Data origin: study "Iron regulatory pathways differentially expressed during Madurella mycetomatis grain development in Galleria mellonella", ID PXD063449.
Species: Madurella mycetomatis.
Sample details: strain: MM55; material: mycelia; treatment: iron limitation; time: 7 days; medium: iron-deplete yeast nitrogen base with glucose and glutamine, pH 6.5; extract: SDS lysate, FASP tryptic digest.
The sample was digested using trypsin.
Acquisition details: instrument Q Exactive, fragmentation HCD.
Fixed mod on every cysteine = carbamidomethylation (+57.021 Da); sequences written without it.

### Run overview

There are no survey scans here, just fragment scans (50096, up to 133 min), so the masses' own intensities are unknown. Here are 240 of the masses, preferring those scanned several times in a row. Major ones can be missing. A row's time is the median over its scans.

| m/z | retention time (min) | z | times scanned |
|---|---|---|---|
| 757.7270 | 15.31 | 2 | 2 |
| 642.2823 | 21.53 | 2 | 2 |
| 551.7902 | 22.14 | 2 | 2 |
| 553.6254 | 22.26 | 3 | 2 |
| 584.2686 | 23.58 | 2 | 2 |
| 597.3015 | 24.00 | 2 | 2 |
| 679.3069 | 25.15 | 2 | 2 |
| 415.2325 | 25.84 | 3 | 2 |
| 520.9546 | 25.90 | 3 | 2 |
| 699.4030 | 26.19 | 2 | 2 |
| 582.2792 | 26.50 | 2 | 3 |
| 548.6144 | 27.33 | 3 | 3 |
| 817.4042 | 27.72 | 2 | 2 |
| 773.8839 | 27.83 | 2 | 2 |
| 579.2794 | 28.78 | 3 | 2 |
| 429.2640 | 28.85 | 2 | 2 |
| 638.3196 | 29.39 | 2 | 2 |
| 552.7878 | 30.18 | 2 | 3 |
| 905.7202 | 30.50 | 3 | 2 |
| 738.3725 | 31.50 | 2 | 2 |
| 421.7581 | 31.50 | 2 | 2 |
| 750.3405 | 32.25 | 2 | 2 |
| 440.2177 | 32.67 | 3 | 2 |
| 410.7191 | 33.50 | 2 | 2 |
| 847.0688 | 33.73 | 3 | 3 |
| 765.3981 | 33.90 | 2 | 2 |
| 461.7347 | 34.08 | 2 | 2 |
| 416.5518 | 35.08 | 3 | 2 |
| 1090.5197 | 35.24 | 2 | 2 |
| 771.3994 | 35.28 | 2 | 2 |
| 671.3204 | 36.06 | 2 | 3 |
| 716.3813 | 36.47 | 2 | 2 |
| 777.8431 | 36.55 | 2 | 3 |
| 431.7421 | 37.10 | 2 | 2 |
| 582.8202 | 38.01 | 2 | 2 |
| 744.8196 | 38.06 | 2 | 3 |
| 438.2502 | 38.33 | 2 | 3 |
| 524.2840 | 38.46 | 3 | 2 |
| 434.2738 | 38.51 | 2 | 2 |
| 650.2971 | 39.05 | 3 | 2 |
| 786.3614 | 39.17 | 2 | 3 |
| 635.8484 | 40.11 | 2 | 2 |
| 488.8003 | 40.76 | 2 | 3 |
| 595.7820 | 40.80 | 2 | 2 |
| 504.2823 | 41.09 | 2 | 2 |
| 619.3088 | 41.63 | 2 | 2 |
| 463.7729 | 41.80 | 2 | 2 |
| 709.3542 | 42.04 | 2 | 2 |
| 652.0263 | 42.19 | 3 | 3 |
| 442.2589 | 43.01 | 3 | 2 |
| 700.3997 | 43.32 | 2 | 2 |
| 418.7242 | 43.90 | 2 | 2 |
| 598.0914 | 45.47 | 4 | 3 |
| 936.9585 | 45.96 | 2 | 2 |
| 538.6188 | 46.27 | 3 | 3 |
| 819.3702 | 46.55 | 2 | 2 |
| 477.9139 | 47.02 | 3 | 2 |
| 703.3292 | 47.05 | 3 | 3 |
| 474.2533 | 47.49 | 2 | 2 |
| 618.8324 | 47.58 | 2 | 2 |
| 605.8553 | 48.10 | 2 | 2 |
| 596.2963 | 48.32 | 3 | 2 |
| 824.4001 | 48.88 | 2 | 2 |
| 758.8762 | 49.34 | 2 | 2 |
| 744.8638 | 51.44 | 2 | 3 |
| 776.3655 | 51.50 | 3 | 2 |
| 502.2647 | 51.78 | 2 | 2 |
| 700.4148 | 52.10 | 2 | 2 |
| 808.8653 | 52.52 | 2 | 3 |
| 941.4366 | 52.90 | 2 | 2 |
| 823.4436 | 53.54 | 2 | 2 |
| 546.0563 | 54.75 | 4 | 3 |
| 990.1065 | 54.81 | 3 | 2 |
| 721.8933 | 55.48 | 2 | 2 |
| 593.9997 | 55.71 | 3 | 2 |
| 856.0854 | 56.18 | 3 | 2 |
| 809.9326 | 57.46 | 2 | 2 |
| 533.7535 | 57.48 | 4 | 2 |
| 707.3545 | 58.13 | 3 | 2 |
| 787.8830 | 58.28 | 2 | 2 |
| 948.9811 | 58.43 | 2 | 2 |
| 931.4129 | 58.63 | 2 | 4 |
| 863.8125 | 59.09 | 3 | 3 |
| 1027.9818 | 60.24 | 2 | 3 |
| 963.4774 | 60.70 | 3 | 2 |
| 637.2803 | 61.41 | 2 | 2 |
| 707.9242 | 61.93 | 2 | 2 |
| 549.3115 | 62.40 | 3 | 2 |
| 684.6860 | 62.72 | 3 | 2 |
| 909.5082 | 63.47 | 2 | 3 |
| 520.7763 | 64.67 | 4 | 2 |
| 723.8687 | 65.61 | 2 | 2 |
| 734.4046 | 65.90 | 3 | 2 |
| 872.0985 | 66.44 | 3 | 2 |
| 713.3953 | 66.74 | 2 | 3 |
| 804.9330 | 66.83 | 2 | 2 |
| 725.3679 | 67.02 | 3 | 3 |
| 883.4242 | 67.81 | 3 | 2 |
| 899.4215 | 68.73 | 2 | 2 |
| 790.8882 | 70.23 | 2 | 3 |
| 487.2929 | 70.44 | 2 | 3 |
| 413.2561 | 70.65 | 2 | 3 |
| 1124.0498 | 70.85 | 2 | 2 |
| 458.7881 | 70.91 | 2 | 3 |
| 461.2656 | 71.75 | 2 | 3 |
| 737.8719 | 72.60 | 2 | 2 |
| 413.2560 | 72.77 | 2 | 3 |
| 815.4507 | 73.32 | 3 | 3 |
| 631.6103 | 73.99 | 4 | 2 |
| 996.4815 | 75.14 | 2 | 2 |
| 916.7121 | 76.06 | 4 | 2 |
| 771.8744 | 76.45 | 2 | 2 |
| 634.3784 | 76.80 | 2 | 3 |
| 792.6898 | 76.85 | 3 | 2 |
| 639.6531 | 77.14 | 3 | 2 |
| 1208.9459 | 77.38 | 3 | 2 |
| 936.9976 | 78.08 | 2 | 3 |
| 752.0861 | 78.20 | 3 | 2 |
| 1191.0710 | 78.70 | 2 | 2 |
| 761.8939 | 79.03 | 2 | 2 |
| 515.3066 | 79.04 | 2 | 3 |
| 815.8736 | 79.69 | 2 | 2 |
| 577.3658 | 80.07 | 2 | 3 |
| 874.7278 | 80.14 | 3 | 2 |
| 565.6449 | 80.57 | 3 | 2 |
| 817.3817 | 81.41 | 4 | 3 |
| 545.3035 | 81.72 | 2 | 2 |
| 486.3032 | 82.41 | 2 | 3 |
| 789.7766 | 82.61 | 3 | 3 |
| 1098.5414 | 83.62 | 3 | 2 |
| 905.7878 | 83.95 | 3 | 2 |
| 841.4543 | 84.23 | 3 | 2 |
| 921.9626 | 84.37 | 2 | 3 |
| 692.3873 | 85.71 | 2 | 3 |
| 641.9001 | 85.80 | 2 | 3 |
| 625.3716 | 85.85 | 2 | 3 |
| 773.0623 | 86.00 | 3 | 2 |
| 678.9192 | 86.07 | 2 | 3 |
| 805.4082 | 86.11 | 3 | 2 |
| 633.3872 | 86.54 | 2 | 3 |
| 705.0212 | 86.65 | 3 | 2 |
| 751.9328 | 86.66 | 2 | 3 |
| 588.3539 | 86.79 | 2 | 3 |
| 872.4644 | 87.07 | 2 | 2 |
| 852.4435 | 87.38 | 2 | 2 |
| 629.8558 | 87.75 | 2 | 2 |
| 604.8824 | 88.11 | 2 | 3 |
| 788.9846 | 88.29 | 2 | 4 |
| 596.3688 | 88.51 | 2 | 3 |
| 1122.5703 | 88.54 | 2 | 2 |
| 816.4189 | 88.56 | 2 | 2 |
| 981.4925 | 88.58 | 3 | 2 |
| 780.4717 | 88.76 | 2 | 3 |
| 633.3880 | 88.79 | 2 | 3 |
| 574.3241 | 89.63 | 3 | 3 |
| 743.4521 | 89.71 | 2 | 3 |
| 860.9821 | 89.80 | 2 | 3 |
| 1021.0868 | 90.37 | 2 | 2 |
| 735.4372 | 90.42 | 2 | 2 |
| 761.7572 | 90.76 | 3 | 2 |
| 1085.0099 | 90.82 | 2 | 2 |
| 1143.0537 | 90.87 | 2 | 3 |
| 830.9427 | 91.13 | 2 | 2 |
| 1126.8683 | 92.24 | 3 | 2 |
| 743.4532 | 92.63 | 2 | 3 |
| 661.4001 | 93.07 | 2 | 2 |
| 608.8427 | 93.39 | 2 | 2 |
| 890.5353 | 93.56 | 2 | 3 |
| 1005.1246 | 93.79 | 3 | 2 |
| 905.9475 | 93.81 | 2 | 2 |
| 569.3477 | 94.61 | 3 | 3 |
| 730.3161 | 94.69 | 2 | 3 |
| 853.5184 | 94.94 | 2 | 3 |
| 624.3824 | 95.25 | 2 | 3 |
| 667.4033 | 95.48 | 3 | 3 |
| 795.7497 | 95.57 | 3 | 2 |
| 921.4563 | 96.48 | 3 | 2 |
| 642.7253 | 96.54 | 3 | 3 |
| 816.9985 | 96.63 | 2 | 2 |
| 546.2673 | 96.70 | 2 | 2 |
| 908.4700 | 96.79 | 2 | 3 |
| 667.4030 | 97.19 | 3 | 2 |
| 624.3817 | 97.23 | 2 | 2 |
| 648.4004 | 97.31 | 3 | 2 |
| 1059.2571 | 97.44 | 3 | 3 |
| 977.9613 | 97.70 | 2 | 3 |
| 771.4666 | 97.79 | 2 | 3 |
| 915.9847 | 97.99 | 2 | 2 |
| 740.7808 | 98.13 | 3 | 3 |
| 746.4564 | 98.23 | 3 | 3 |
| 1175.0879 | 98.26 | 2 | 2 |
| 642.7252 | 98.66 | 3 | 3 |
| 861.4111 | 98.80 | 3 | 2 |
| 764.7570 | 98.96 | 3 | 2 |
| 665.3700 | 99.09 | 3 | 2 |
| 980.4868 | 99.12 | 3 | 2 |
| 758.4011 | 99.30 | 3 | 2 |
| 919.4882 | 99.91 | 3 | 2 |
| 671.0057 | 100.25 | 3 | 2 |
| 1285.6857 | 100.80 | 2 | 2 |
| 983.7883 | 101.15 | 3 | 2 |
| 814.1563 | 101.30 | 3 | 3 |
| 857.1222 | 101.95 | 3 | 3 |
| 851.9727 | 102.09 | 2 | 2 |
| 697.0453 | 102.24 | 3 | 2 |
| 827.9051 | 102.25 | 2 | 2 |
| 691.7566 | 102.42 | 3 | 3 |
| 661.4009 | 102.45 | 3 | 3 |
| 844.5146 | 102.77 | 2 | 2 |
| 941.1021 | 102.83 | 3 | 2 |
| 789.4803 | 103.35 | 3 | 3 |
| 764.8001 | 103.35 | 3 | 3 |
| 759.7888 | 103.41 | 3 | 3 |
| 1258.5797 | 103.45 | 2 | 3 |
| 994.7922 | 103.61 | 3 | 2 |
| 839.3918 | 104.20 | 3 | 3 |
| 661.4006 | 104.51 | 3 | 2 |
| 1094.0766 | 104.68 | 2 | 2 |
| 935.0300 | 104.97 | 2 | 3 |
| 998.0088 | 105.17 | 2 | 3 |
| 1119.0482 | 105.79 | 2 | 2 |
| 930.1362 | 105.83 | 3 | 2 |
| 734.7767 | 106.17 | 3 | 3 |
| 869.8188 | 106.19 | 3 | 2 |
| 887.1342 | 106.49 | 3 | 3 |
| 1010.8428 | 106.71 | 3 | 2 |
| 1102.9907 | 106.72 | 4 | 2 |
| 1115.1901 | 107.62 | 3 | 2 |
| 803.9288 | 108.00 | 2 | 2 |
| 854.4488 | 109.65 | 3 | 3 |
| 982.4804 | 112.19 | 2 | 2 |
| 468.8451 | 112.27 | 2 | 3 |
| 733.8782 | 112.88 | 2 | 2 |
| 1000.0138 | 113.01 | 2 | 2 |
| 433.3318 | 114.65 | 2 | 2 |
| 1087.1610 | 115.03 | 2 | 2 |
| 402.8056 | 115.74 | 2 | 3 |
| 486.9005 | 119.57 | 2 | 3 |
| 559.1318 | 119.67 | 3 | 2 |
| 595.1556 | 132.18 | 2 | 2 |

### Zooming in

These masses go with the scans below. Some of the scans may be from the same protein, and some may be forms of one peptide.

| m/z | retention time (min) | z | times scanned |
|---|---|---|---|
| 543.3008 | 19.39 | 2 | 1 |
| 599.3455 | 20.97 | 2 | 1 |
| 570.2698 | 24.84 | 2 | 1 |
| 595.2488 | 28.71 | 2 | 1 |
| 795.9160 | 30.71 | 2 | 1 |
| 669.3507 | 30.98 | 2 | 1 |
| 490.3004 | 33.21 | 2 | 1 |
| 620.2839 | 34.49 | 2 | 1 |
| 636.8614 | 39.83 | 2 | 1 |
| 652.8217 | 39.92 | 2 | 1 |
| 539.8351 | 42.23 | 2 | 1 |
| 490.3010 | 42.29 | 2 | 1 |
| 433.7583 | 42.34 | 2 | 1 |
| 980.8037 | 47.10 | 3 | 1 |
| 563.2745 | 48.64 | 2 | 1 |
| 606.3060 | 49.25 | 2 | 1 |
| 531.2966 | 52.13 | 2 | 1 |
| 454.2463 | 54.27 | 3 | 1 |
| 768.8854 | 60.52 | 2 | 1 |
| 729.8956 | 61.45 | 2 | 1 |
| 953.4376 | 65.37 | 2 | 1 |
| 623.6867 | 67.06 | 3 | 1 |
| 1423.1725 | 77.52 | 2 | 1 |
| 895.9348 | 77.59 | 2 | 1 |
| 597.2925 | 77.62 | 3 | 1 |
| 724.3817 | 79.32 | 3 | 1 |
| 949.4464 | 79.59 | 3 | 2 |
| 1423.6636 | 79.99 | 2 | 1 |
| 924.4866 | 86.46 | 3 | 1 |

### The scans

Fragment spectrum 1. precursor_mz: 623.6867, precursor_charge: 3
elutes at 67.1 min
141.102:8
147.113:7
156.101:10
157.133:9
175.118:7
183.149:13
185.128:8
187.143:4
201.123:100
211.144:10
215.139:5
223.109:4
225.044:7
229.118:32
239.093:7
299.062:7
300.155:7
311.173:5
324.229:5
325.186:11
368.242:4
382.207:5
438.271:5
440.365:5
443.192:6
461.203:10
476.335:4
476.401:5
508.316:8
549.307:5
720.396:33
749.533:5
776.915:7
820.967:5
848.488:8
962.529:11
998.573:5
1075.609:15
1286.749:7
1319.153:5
Annotated peaks:
147.113  y1
508.316  y4
720.396  y6
848.488  y7
962.529  y8
1075.609  y9
820.967  y15^2+
229.118  b2
300.155  b3
201.123  a2
157.133  internal IA-CO
183.149  internal PL-CO
185.128  internal IA
187.143  internal TI-CO
211.144  internal PL
215.139  internal TI
324.229  internal PLL
325.186  internal NPL
382.207  internal LGNP
438.271  internal NPLL
461.203  internal PDFT
Best hit: DIALGNPLLNKPDFTIK
Probability correct: 0.99
From: Pre-mRNA-splicing factor cwc15 (MMYC01_203118, A0A175W7X3)

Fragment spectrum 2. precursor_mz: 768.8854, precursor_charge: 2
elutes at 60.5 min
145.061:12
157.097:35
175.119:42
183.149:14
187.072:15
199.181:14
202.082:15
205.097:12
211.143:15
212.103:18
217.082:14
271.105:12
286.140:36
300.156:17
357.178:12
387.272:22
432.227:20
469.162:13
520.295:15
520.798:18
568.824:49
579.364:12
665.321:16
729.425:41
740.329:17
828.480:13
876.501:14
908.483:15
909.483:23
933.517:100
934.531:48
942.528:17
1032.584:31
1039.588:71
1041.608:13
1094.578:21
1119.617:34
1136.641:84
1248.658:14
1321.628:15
Annotated peaks:
175.119  y1
387.272  y3
729.425  y6
876.501  y7
933.517  y8
1032.584  y9
1119.617  y10
1248.658  y11
145.061  b2
202.082  b3
271.105  b4-H2O
432.227  internal GFLN
Best hit: SGGSESVGFLNDIVR
Probability correct: 0.99
From: Extended synaptotagmin-2 (MMYC01_204627, A0A175WAF0)

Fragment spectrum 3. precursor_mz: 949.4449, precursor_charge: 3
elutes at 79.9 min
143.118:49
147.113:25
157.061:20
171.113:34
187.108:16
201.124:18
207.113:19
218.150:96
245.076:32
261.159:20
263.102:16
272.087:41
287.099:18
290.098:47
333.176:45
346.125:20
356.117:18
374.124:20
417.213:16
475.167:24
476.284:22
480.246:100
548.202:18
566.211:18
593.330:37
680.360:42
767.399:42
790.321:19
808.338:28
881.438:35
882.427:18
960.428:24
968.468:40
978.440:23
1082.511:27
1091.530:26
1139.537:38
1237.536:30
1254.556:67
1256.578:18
Annotated peaks:
147.113  y1
218.150  y2
333.176  y3
480.246  y4
593.330  y5
680.360  y6
767.399  y7
881.438  y8
968.468  y9
1082.511  y10
1139.537  y11
1254.556  y12
171.113  b2
978.440  b9
1091.530  b10
201.124  y2-NH3
1237.536  y12-NH3
960.428  b9-H2O
143.118  a2
187.108  internal VS
245.076  internal ED
261.159  internal IF
263.102  internal FD
272.087  internal SSD-H2O
287.099  internal N(deam)GN
290.098  internal SSD
346.125  internal TED
475.167  internal TEDE
Best hit: GILGYTEDEIVSSDLN(deam)GNSNSSIFDAK
Probability correct: 0.90
From: Glyceraldehyde-3-phosphate dehydrogenase (MMYC01_202119, G0Z838)

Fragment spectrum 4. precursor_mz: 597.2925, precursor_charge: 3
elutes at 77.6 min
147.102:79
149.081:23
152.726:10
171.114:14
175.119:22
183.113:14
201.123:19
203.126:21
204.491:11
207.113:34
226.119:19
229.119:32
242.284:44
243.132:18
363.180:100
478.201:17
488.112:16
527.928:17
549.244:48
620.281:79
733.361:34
Annotated peaks:
175.119  y1
363.180  y3
478.201  y4
549.244  y5
620.281  y6
733.361  y7
226.119  b3-H2O
201.123  internal VE-CO
229.119  internal VE
243.132  internal EL
Best hit: GSVEVELDEVLAADGMR
Probability correct: 0.90
From: Extended synaptotagmin-2 (MMYC01_204627, A0A175WAF0)

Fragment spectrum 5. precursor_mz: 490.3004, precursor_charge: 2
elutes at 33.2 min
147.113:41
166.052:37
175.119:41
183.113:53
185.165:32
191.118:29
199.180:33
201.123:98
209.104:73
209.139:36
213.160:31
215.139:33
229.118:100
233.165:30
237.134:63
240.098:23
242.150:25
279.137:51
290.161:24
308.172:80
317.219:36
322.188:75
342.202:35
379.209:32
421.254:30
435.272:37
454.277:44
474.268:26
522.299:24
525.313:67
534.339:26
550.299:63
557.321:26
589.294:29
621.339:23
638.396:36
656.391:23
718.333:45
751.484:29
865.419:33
Annotated peaks:
147.113  y1
317.219  y3
454.277  y4
525.313  y5
638.396  y6
751.484  y7
229.118  b2
342.202  b3
201.123  a2
308.172  internal AHV
322.188  internal LAH
379.209  internal AHVA
421.254  internal LAHV
435.272  internal LLAH
Best hit: LDLLAHVAK
Probability correct: 0.99
From: Glyceraldehyde-3-phosphate dehydrogenase (MMYC01_202119, G0Z838)

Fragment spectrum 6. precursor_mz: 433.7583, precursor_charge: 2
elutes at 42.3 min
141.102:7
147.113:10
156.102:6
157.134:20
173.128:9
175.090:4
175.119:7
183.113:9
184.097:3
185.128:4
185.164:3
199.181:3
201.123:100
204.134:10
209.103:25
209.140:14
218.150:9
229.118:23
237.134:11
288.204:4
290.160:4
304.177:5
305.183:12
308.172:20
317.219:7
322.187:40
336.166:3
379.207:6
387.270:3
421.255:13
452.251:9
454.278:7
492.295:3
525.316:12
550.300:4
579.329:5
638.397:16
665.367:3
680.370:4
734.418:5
Against scan 5, this peptide measures about 113.08 Da lighter. Recurring here: that scan's y1, y3, y4, y5 and y6. Shifted by that mass: scan 5's b3 to 229.118 (b2 here).
Annotated peaks:
147.113  y1
218.150  y2
317.219  y3
454.278  y4
525.316  y5
638.397  y6
229.118  b2
550.300  b5
201.123  a2
157.134  internal LA-CO
185.128  internal LA
209.103  internal AH
209.140  internal HV-CO
237.134  internal HV
308.172  internal AHV
322.187  internal LAH
379.207  internal AHVA
421.255  internal LAHV
Best hit: DLLAHVAK
Probability correct: 0.99
From: Glyceraldehyde-3-phosphate dehydrogenase (MMYC01_202119, G0Z838)

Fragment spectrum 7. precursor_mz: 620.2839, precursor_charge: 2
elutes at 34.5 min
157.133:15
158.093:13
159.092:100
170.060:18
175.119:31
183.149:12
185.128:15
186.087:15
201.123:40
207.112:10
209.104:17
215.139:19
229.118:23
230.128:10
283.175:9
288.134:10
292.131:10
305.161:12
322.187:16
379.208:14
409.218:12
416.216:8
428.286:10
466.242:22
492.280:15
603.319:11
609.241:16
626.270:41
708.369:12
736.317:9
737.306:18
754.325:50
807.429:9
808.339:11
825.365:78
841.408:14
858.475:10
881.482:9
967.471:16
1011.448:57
Annotated peaks:
175.119  y1
322.187  y2
409.218  y3
466.242  y4
626.270  y5
754.325  y6
825.365  y7
1011.448  y8
229.118  b2
158.093  y1-NH3
305.161  y2-NH3
609.241  y5-NH3
736.317  y6-H2O
737.306  y6-NH3
808.339  y7-NH3
201.123  a2
292.131  internal GSF
159.092  Imm-W
Best hit: VEWAQCGSFR
Probability correct: 0.99
From: Extended synaptotagmin-2 (MMYC01_204627, A0A175WAF0)

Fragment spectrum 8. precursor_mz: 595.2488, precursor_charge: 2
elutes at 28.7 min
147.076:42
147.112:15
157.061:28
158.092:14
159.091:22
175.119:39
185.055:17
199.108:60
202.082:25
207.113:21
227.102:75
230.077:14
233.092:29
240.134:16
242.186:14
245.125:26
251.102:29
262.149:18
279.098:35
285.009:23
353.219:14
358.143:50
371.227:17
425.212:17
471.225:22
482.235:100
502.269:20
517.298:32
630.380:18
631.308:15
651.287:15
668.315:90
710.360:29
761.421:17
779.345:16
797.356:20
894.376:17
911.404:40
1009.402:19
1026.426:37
Annotated peaks:
175.119  y1
262.149  y2
425.212  y3
482.235  y4
668.315  y5
797.356  y6
911.404  y7
1026.426  y8
279.098  b2
158.092  y1-NH3
245.125  y2-NH3
651.287  y5-NH3
779.345  y6-H2O
894.376  y7-NH3
1009.402  y8-NH3
251.102  a2
202.082  internal DN-CO
230.077  internal DN
159.091  Imm-W
Best hit: YDNEWGYSR
Probability correct: 0.99
From: Glyceraldehyde-3-phosphate dehydrogenase (MMYC01_202119, G0Z838)

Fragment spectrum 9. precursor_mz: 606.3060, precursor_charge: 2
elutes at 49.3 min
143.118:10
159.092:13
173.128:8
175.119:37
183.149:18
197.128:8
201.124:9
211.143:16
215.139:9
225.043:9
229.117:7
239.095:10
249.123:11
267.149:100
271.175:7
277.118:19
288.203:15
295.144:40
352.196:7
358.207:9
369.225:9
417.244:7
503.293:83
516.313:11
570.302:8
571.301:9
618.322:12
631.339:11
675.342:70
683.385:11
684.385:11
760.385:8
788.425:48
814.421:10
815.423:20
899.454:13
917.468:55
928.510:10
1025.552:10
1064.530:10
Annotated peaks:
175.119  y1
503.293  y5
618.322  y6
675.342  y7
788.425  y8
917.468  y9
1064.530  y10
295.144  b2
358.207  y3-NH3
899.454  y9-H2O
267.149  a2
173.128  internal TV-CO
201.124  internal TV
249.123  internal FE-CO
277.118  internal FE
Best hit: FFELGDGATVR
Probability correct: 0.99
From: Extended synaptotagmin-2 (MMYC01_204627, A0A175WAF0)
Looks chimeric with: ALPLMISNPPR/2 at m/z 604.85, with y3 369.225, y5 570.302, y6 683.385, y7 814.421

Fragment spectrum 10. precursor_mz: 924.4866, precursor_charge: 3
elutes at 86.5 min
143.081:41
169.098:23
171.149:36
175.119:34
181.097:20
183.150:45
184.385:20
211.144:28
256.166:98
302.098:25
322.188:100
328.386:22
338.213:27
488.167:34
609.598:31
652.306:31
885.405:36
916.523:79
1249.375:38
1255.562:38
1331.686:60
Annotated peaks:
175.119  y1
322.188  y2
916.523  y8
1331.686  y13
143.081  b2
256.166  b3
183.150  internal LP-CO
211.144  internal LP
Best hit: AALLPLAEEEFQKGSVGDLGVLPDFR
Probability correct: 0.60
Runners-up: none of these, probability 0.40
From: tRNA threonylcarbamoyladenosine dehydratase 2 (MMYC01_207287, A0A175VYZ9), if the peptide is right

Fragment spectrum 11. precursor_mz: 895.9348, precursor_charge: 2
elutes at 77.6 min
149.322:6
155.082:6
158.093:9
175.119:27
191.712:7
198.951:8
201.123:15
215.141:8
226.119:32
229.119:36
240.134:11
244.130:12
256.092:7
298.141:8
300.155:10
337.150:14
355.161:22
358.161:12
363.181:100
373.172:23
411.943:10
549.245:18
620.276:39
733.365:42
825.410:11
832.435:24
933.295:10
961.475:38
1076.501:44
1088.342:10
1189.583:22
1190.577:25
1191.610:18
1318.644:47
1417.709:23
Annotated peaks:
175.119  y1
363.181  y3
549.245  y5
620.276  y6
733.365  y7
832.435  y8
961.475  y9
1076.501  y10
1189.583  y11
1318.644  y12
1417.709  y13
244.130  b3
373.172  b4
158.093  y1-NH3
226.119  b3-H2O
355.161  b4-H2O
201.123  internal VE-CO
229.119  internal VE
358.161  internal EVE
1190.577  y11 M+1
Best hit: GSVEVELDEVLAADGMR picked at isotope +1
Probability correct: 0.99
From: Extended synaptotagmin-2 (MMYC01_204627, A0A175WAF0)

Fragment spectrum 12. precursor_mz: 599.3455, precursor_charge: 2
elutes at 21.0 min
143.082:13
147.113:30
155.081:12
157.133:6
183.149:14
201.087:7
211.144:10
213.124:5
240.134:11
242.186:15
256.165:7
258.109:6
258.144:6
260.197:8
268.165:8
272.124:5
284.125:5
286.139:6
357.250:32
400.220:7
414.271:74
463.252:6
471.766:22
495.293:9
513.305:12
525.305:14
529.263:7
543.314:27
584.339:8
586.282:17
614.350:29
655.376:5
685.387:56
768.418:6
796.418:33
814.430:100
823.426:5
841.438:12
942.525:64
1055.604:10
Annotated peaks:
147.113  y1
260.197  y2
357.250  y3
414.271  y4
543.314  y5
614.350  y6
685.387  y7
814.430  y8
942.525  y9
471.766  y9^2+
1055.604  y10
143.082  b2
256.165  b3
513.305  b5
584.339  b6
655.376  b7
841.438  b9
242.186  y2-H2O
525.305  y5-H2O
796.418  y8-H2O
463.252  y9-NH3^2+
495.293  b5-H2O
823.426  b9-H2O
155.081  internal GP
183.149  internal PL-CO
201.087  internal EA
211.144  internal PL
240.134  internal KE-H2O
258.109  internal AEG
258.144  internal KE
268.165  internal GPL
272.124  internal EAA
284.125  internal EGP
400.220  internal KEAA
Best hit: AAIKEAAEGPLK
Probability correct: 0.99
From: Glyceraldehyde-3-phosphate dehydrogenase (MMYC01_202119, G0Z838)

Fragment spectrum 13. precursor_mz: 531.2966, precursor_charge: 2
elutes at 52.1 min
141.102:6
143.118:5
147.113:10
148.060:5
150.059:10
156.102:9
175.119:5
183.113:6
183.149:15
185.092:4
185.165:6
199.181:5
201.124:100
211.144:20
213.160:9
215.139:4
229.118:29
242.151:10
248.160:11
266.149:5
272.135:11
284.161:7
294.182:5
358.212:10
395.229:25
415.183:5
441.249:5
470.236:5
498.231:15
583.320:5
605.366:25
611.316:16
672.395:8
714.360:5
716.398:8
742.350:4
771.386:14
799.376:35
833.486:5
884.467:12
Annotated peaks:
147.113  y1
248.160  y2
395.229  y3
605.366  y5
229.118  b2
294.182  y5-H2O^2+
716.398  y6-H2O
201.124  a2
183.149  internal PI-CO
185.165  internal IV-CO
211.144  internal PI
213.160  internal IV
358.212  internal PIF
Best hit: DIVEPIFTK
Probability correct: 0.99
From: Extended synaptotagmin-2 (MMYC01_204627, A0A175WAF0)

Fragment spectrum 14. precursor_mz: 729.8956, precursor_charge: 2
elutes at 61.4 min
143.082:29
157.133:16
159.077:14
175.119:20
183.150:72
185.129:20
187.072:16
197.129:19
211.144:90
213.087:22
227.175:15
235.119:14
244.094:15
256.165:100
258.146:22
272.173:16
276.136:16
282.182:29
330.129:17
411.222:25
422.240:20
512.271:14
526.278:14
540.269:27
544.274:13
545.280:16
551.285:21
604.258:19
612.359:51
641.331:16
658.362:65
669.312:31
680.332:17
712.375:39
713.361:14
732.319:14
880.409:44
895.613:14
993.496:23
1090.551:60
Annotated peaks:
422.240  y3
551.285  y4
680.332  y5
880.409  y7
993.496  y8
1090.551  y9
143.082  b2
256.165  b3
258.146  y2-NH3
282.182  internal PLA
330.129  internal AEE
540.269  internal PLAEE
669.312  internal PLAEEE
Best hit: AALLPLAEEEFQK
Probability correct: 0.99
From: tRNA threonylcarbamoyladenosine dehydratase 2 (MMYC01_207287, A0A175VYZ9)

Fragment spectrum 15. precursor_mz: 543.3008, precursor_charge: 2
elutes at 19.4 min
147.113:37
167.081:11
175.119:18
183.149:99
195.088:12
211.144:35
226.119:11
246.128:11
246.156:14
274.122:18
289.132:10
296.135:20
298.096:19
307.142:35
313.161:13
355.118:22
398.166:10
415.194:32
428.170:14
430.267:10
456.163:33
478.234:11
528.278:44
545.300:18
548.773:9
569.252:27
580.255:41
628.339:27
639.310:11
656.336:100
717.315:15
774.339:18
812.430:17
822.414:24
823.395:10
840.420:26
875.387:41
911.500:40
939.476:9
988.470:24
Annotated peaks:
147.113  y1
430.267  y4
415.194  b3
528.278  b4
656.336  b5
840.420  b7
398.166  b3-NH3
639.310  b5-NH3
822.414  b7-H2O
823.395  b7-NH3
628.339  a5
812.430  a7
Best hit: REELQPSVK
Probability correct: 0.99
From: Extended synaptotagmin-2 (MMYC01_204627, A0A175WAF0)
Looks chimeric with: PLTGHCLCK/2 at m/z 543.27, with b2 211.144, y2 307.142, y4 580.255, y5 717.315, y6 774.339, y7 875.387, y8 988.470

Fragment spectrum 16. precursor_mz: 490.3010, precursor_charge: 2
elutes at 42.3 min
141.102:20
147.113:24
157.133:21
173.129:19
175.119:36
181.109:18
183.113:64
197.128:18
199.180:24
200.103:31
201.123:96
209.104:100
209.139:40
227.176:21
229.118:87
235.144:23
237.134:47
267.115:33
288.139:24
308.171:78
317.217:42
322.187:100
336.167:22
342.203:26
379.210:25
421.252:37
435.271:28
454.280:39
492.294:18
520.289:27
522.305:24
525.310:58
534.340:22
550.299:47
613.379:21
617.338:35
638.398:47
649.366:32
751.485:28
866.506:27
The same precursor as scan 5, but 9 min later. Shared peaks include scan 5's b2, b3, y1, y3, y4, y5, y6 and y7.
Annotated peaks:
147.113  y1
317.217  y3
454.280  y4
525.310  y5
638.398  y6
751.485  y7
866.506  y8
229.118  b2
342.203  b3
201.123  a2
308.171  internal AHV
322.187  internal LAH
379.210  internal AHVA
435.271  internal LLAH
Best hit: LDLLAHVAK
Probability correct: 0.99
From: Glyceraldehyde-3-phosphate dehydrogenase (MMYC01_202119, G0Z838)

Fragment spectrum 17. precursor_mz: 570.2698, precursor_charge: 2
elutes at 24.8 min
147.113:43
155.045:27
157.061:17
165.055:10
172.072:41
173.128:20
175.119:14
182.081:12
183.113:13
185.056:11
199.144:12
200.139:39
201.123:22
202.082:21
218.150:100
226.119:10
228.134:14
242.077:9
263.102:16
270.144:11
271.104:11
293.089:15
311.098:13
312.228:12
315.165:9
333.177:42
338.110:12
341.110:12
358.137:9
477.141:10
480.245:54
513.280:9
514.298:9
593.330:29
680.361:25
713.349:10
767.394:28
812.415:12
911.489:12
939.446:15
Against scan 3, this peptide measures about 1706.79 Da lighter. Shared peaks include that scan's y1, y2, y3, y4, y5, y6 and y7.
Annotated peaks:
147.113  y1
218.150  y2
333.177  y3
480.245  y4
593.330  y5
680.361  y6
767.394  y7
172.072  b2
200.139  y2-H2O
201.123  y2-NH3
315.165  y3-H2O
155.045  b2-NH3
242.077  b3-NH3
202.082  internal NS
263.102  internal FD
Best hit: GNSNSSIFDAK
Probability correct: 0.99
From: Glyceraldehyde-3-phosphate dehydrogenase (MMYC01_202119, G0Z838)

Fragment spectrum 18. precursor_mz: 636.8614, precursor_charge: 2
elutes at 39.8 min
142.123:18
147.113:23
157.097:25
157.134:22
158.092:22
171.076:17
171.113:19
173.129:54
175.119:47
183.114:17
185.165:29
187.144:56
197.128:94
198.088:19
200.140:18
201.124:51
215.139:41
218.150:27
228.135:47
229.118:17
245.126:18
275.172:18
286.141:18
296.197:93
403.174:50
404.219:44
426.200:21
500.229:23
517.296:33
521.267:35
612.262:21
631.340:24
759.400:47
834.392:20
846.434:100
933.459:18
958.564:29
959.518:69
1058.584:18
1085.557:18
Annotated peaks:
147.113  y1
218.150  y2
404.219  y4
517.296  y5
631.340  y6
759.400  y8
846.434  y9
959.518  y10
1058.584  y11
215.139  b2
200.140  y2-H2O
201.124  y2-NH3
197.128  b2-H2O
296.197  b3-H2O
187.144  a2
171.113  internal LG
228.135  internal NL
Best hit: LTVLSGANLGEAK
Probability correct: 0.99
From: Extended synaptotagmin-2 (MMYC01_204627, A0A175WAF0)

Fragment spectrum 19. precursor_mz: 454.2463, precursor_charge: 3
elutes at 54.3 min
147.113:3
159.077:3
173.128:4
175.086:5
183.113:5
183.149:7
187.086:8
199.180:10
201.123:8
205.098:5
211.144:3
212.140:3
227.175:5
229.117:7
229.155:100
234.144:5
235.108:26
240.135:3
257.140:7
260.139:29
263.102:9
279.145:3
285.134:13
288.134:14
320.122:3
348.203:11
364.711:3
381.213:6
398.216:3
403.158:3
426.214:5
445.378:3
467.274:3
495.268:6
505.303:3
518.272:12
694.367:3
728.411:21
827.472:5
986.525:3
Annotated peaks:
147.113  y1
234.144  y2
381.213  y3
518.272  y4
728.411  y6
364.711  y6^2+
827.472  y7
229.117  b2
201.123  a2
Best hit: IDFGTVPLHFSK
Probability correct: 0.99
From: Extended synaptotagmin-2 (MMYC01_204627, A0A175WAF0)

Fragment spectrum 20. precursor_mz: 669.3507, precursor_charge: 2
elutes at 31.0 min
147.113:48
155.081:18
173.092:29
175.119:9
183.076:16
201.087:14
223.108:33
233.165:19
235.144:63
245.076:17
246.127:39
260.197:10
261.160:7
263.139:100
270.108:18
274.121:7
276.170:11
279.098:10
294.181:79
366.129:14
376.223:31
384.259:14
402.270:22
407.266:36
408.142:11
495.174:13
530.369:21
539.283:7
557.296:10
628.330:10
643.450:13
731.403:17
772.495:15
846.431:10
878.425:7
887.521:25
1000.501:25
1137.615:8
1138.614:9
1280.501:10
Annotated peaks:
147.113  y1
260.197  y2
402.270  y4
530.369  y5
643.450  y6
772.495  y7
887.521  y8
1137.615  y10
201.087  b2
384.259  y4-H2O
183.076  b2-H2O
270.108  b3-H2O
173.092  a2
366.129  internal SYD
408.142  internal YDE
495.174  internal SYDE
1138.614  y10 M+1
Best hit: EASYDEIKAAIK
Probability correct: 0.99
From: Glyceraldehyde-3-phosphate dehydrogenase (MMYC01_202119, G0Z838)

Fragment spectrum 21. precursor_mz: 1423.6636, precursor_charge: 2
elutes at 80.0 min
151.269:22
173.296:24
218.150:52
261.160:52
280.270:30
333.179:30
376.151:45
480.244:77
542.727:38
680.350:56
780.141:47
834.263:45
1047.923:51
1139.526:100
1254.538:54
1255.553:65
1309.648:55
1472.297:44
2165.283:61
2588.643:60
Same neutral mass as scan 3, in a different charge state and at about the same time. Recurring here: scan 3's y2, y3, y4, y6, y11 and y12.
Annotated peaks:
218.150  y2
333.179  y3
480.244  y4
680.350  y6
1139.526  y11
1254.538  y12
Best hit: GILGYTEDEIVSSDLN(deam)GNSNSSIFDAK
Probability correct: 0.60
Runners-up: none of these, probability 0.40
From: Glyceraldehyde-3-phosphate dehydrogenase (MMYC01_202119, G0Z838), if the peptide is right

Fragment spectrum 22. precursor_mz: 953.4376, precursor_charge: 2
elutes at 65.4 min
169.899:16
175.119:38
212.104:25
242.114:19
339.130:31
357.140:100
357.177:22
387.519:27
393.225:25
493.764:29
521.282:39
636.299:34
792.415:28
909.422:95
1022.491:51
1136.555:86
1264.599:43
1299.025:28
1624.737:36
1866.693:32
Annotated peaks:
175.119  y1
393.225  y3
521.282  y4
636.299  y5
909.422  y7
1022.491  y8
1136.555  y9
1264.599  y10
242.114  internal PGS
357.140  internal PGSD
Best hit: DAPGSDVQNLSWDQAFR
Probability correct: 0.99
From: Extended synaptotagmin-2 (MMYC01_204627, A0A175WAF0)

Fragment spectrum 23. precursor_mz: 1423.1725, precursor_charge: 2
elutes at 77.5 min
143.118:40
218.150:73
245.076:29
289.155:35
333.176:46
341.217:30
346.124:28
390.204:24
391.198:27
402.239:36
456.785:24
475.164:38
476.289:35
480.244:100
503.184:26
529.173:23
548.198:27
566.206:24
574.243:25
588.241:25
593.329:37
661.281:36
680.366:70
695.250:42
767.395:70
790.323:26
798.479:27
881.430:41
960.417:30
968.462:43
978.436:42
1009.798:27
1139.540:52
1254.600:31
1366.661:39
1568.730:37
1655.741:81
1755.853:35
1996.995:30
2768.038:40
Relative to scan 3, this peptide measures about 0.98 Da lighter. Recurring here: scan 3's y3, y4, y5, y6, y7, y8, y9 and y11.
Annotated peaks:
218.150  y2
333.176  y3
480.244  y4
593.329  y5
680.366  y6
767.395  y7
881.430  y8
968.462  y9
1139.540  y11
1366.661  y13
1568.730  y15
1655.741  y16
341.217  b4
978.436  b9
960.417  b9-H2O
143.118  a2
245.076  internal ED
346.124  internal TED
475.164  internal TEDE
Best hit: GILGYTEDEIVSSDLNGNSNSSIFDAK
Probability correct: 0.99
From: Glyceraldehyde-3-phosphate dehydrogenase (MMYC01_202119, G0Z838)

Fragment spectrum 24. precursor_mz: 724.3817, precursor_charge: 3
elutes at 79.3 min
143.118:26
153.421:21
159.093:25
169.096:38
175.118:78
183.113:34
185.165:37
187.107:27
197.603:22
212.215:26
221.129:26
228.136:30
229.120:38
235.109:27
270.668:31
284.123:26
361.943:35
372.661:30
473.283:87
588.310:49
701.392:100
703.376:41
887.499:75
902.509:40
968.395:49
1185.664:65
Annotated peaks:
175.118  y1
473.283  y4
588.310  y5
701.392  y6
887.499  y8
1185.664  y11
229.120  b2
169.096  internal SV-H2O
187.107  internal SV
228.136  internal NL
Best hit: LDFTDAAHIANLSVIDNAIR picked at isotope +2
Probability correct: 0.90
From: Extended synaptotagmin-2 (MMYC01_204627, A0A175WAF0)

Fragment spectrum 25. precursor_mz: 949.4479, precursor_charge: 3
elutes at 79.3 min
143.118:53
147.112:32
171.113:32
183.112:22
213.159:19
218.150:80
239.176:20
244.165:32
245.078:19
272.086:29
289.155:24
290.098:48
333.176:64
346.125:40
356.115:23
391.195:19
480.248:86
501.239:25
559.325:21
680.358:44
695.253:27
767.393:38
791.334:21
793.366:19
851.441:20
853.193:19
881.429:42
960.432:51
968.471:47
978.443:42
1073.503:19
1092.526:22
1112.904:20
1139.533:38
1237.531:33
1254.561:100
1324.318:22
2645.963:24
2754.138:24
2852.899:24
The same precursor as scan 3. Recurring here: scan 3's y3, y4, y6, y7, y8, y9, y11 and y12.
Annotated peaks:
147.112  y1
218.150  y2
333.176  y3
480.248  y4
680.358  y6
767.393  y7
881.429  y8
968.471  y9
1139.533  y11
1254.561  y12
171.113  b2
978.443  b9
1237.531  y12-NH3
960.432  b9-H2O
1073.503  b10-H2O
143.118  a2
213.159  internal IV
245.078  internal ED
272.086  internal SSD-H2O
290.098  internal SSD
346.125  internal TED
Best hit: GILGYTEDEIVSSDLN(deam)GNSNSSIFDAK
Probability correct: 0.90
From: Glyceraldehyde-3-phosphate dehydrogenase (MMYC01_202119, G0Z838)

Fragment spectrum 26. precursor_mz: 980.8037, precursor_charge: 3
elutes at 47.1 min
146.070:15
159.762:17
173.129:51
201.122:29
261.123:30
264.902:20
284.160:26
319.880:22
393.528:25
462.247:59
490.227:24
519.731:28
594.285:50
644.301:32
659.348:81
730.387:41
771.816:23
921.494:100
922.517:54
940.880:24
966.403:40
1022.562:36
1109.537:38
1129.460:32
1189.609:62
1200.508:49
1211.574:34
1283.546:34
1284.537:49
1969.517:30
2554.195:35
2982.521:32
Annotated peaks:
921.494  y8
1022.562  y9
594.285  b5
966.403  b8
1129.460  b9
1200.508  b10
1283.546  b11-H2O
490.227  internal TPYQ
Best hit: LVHDEPDCYATVTVSTETPYQTATIK picked at isotope +1
Probability correct: 0.60
Runners-up: none of these, probability 0.40
From: Extended synaptotagmin-2 (MMYC01_204627, A0A175WAF0), if the peptide is right

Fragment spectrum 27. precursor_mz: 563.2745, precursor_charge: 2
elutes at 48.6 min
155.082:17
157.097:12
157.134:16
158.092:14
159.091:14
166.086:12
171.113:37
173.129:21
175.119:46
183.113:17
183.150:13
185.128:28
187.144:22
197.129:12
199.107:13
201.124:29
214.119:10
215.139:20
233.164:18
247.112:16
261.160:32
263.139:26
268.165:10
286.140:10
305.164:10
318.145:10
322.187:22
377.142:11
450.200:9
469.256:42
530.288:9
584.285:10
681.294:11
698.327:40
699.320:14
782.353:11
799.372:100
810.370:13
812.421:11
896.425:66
Annotated peaks:
175.119  y1
322.187  y2
469.256  y3
584.285  y4
698.327  y5
799.372  y6
896.425  y7
158.092  y1-NH3
305.164  y2-NH3
681.294  y5-NH3
782.353  y6-NH3
201.124  a2
171.113  internal PT-CO
199.107  internal PT
Best hit: IDPTNDFFR picked at isotope +1
Probability correct: 0.99
From: Extended synaptotagmin-2 (MMYC01_204627, A0A175WAF0)

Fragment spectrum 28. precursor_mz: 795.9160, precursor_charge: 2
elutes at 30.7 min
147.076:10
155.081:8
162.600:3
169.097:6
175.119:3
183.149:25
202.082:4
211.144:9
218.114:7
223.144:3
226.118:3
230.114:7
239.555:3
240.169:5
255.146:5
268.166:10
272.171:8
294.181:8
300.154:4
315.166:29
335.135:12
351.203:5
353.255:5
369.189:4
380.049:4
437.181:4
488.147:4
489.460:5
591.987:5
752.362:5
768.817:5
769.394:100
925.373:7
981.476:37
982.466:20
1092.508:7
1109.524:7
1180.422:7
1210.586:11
Annotated peaks:
175.119  y1
272.171  y2
769.394  y7
981.476  y9
1109.524  y10
1210.586  y11
268.166  b3
255.146  y2-NH3
369.189  y3-NH3
752.362  y7-NH3
1092.508  y10-NH3
240.169  a3
155.081  internal GP
183.149  internal PI-CO
211.144  internal PI
226.118  internal QP
230.114  internal TQ
Best hit: LGPITQPDPTANNPR
Probability correct: 0.99
From: Polyphenol oxidase 1 (MMYC01_208407, A0A175VVW2)

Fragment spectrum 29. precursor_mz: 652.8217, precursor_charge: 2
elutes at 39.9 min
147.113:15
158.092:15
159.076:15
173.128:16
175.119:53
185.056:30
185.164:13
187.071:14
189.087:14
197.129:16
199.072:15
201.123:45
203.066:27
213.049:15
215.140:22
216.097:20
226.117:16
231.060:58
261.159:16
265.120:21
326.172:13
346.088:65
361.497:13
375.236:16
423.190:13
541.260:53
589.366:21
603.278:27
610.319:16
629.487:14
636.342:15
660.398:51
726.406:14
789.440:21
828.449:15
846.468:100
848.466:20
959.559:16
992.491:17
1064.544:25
Annotated peaks:
175.119  y1
375.236  y3
589.366  y5
660.398  y6
789.440  y7
846.468  y8
959.559  y9
231.060  b2
346.088  b3
158.092  y1-NH3
828.449  y8-H2O
213.049  b2-H2O
203.066  a2
159.076  internal GE-CO
173.128  internal TV-CO
187.071  internal GE
197.129  internal TI-H2O
201.123  internal TV
215.140  internal TI
Best hit: DDDIGEATITVR
Probability correct: 0.99
From: Extended synaptotagmin-2 (MMYC01_204627, A0A175WAF0)

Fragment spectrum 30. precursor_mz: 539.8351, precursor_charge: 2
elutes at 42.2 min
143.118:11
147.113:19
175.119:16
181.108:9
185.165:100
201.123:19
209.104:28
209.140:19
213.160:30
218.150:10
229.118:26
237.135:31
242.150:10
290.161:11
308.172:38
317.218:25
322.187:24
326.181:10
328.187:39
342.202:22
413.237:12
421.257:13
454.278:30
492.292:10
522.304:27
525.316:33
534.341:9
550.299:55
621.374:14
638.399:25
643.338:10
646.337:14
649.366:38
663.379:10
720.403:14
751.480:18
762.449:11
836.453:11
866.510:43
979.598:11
Compared with scan 16, this peptide measures about 99.07 Da heavier. Recurring here: that scan's y1, y3, y4, y5, y6, y7 and y8. Moved by the same mass: that scan's b2 to 328.187 (b3 here).
Annotated peaks:
147.113  y1
218.150  y2
317.218  y3
454.278  y4
525.316  y5
638.399  y6
751.480  y7
866.510  y8
979.598  y9
213.160  b2
328.187  b3
762.449  b7
201.123  y2-NH3
621.374  y6-NH3
185.165  a2
181.108  internal AH-CO
209.104  internal AH
209.140  internal HV-CO
229.118  internal LD
237.135  internal HV
308.172  internal AHV
322.187  internal LAH
342.202  internal LDL
413.237  internal DLLA
421.257  internal LAHV
Best hit: VLDLLAHVAK
Probability correct: 0.99
From: Glyceraldehyde-3-phosphate dehydrogenase (MMYC01_202119, G0Z838)

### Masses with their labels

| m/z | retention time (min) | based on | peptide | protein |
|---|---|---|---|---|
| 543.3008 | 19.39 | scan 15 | REELQPSVK | Extended synaptotagmin-2 (A0A175WAF0) |
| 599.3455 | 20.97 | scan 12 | AAIKEAAEGPLK | Glyceraldehyde-3-phosphate dehydrogenase (G0Z838) |
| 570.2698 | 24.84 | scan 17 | GNSNSSIFDAK | Glyceraldehyde-3-phosphate dehydrogenase (G0Z838) |
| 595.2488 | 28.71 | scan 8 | YDNEWGYSR | Glyceraldehyde-3-phosphate dehydrogenase (G0Z838) |
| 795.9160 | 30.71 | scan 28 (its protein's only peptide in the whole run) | LGPITQPDPTANNPR | Polyphenol oxidase 1 (A0A175VVW2) (rests on one peptide) |
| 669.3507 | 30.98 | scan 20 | EASYDEIKAAIK | Glyceraldehyde-3-phosphate dehydrogenase (G0Z838) |
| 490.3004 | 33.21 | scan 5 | LDLLAHVAK | Glyceraldehyde-3-phosphate dehydrogenase (G0Z838) |
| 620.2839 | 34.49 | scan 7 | VEWAQCGSFR | Extended synaptotagmin-2 (A0A175WAF0) |
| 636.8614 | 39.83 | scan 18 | LTVLSGANLGEAK | Extended synaptotagmin-2 (A0A175WAF0) |
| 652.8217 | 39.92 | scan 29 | DDDIGEATITVR | Extended synaptotagmin-2 (A0A175WAF0) |
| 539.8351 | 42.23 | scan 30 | VLDLLAHVAK | Glyceraldehyde-3-phosphate dehydrogenase (G0Z838) |
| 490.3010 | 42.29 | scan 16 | LDLLAHVAK | Glyceraldehyde-3-phosphate dehydrogenase (G0Z838) |
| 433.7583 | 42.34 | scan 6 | DLLAHVAK | Glyceraldehyde-3-phosphate dehydrogenase (G0Z838) |
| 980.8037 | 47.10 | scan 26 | LVHDEPDCYATVTVSTETPYQTATIK picked at isotope +1 (uncertain) | Extended synaptotagmin-2 (A0A175WAF0), if the peptide is right |
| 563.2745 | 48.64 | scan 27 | IDPTNDFFR picked at isotope +1 | Extended synaptotagmin-2 (A0A175WAF0) |
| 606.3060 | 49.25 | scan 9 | FFELGDGATVR | Extended synaptotagmin-2 (A0A175WAF0) |
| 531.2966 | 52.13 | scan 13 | DIVEPIFTK | Extended synaptotagmin-2 (A0A175WAF0) |
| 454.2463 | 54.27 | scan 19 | IDFGTVPLHFSK | Extended synaptotagmin-2 (A0A175WAF0) |
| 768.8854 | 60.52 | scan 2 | SGGSESVGFLNDIVR | Extended synaptotagmin-2 (A0A175WAF0) |
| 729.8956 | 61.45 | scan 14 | AALLPLAEEEFQK | tRNA threonylcarbamoyladenosine dehydratase 2 (A0A175VYZ9) |
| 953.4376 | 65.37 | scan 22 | DAPGSDVQNLSWDQAFR | Extended synaptotagmin-2 (A0A175WAF0) |
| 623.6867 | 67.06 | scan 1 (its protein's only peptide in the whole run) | DIALGNPLLNKPDFTIK | Pre-mRNA-splicing factor cwc15 (A0A175W7X3) (rests on one peptide) |
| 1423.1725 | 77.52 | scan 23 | GILGYTEDEIVSSDLNGNSNSSIFDAK | Glyceraldehyde-3-phosphate dehydrogenase (G0Z838) |
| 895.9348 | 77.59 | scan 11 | GSVEVELDEVLAADGMR picked at isotope +1 | Extended synaptotagmin-2 (A0A175WAF0) |
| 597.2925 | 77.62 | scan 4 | GSVEVELDEVLAADGMR | Extended synaptotagmin-2 (A0A175WAF0) |
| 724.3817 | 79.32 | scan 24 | LDFTDAAHIANLSVIDNAIR picked at isotope +2 | Extended synaptotagmin-2 (A0A175WAF0) |
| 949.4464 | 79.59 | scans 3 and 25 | GILGYTEDEIVSSDLN(deam)GNSNSSIFDAK | Glyceraldehyde-3-phosphate dehydrogenase (G0Z838) |
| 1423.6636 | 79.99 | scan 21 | GILGYTEDEIVSSDLN(deam)GNSNSSIFDAK (uncertain) | Glyceraldehyde-3-phosphate dehydrogenase (G0Z838), if the peptide is right |
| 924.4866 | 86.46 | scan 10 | AALLPLAEEEFQKGSVGDLGVLPDFR (uncertain) | tRNA threonylcarbamoyladenosine dehydratase 2 (A0A175VYZ9), if the peptide is right |

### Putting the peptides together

- Scans 2, 4, 7, 9, 11, 13, 15, 18, 19, 22, 24, 27 and 29: 12 peptides of Extended synaptotagmin-2 (MMYC01_204627, A0A175WAF0). These scans cover residues 11-25, 41-49, 63-74, 149-168, 189-197, 208-220, 289-300, 365-383, 389-405, 430-446 and 450-460 of its 472 residues. Scan 26 may belong here too.
- Scans 3, 5, 6, 8, 12, 16, 17, 20, 23, 25 and 30: 8 peptides of Glyceraldehyde-3-phosphate dehydrogenase (MMYC01_202119, G0Z838). These scans cover residues 251-297, 313-321 and 323-332 of its 337 residues. Scan 21 may belong here too.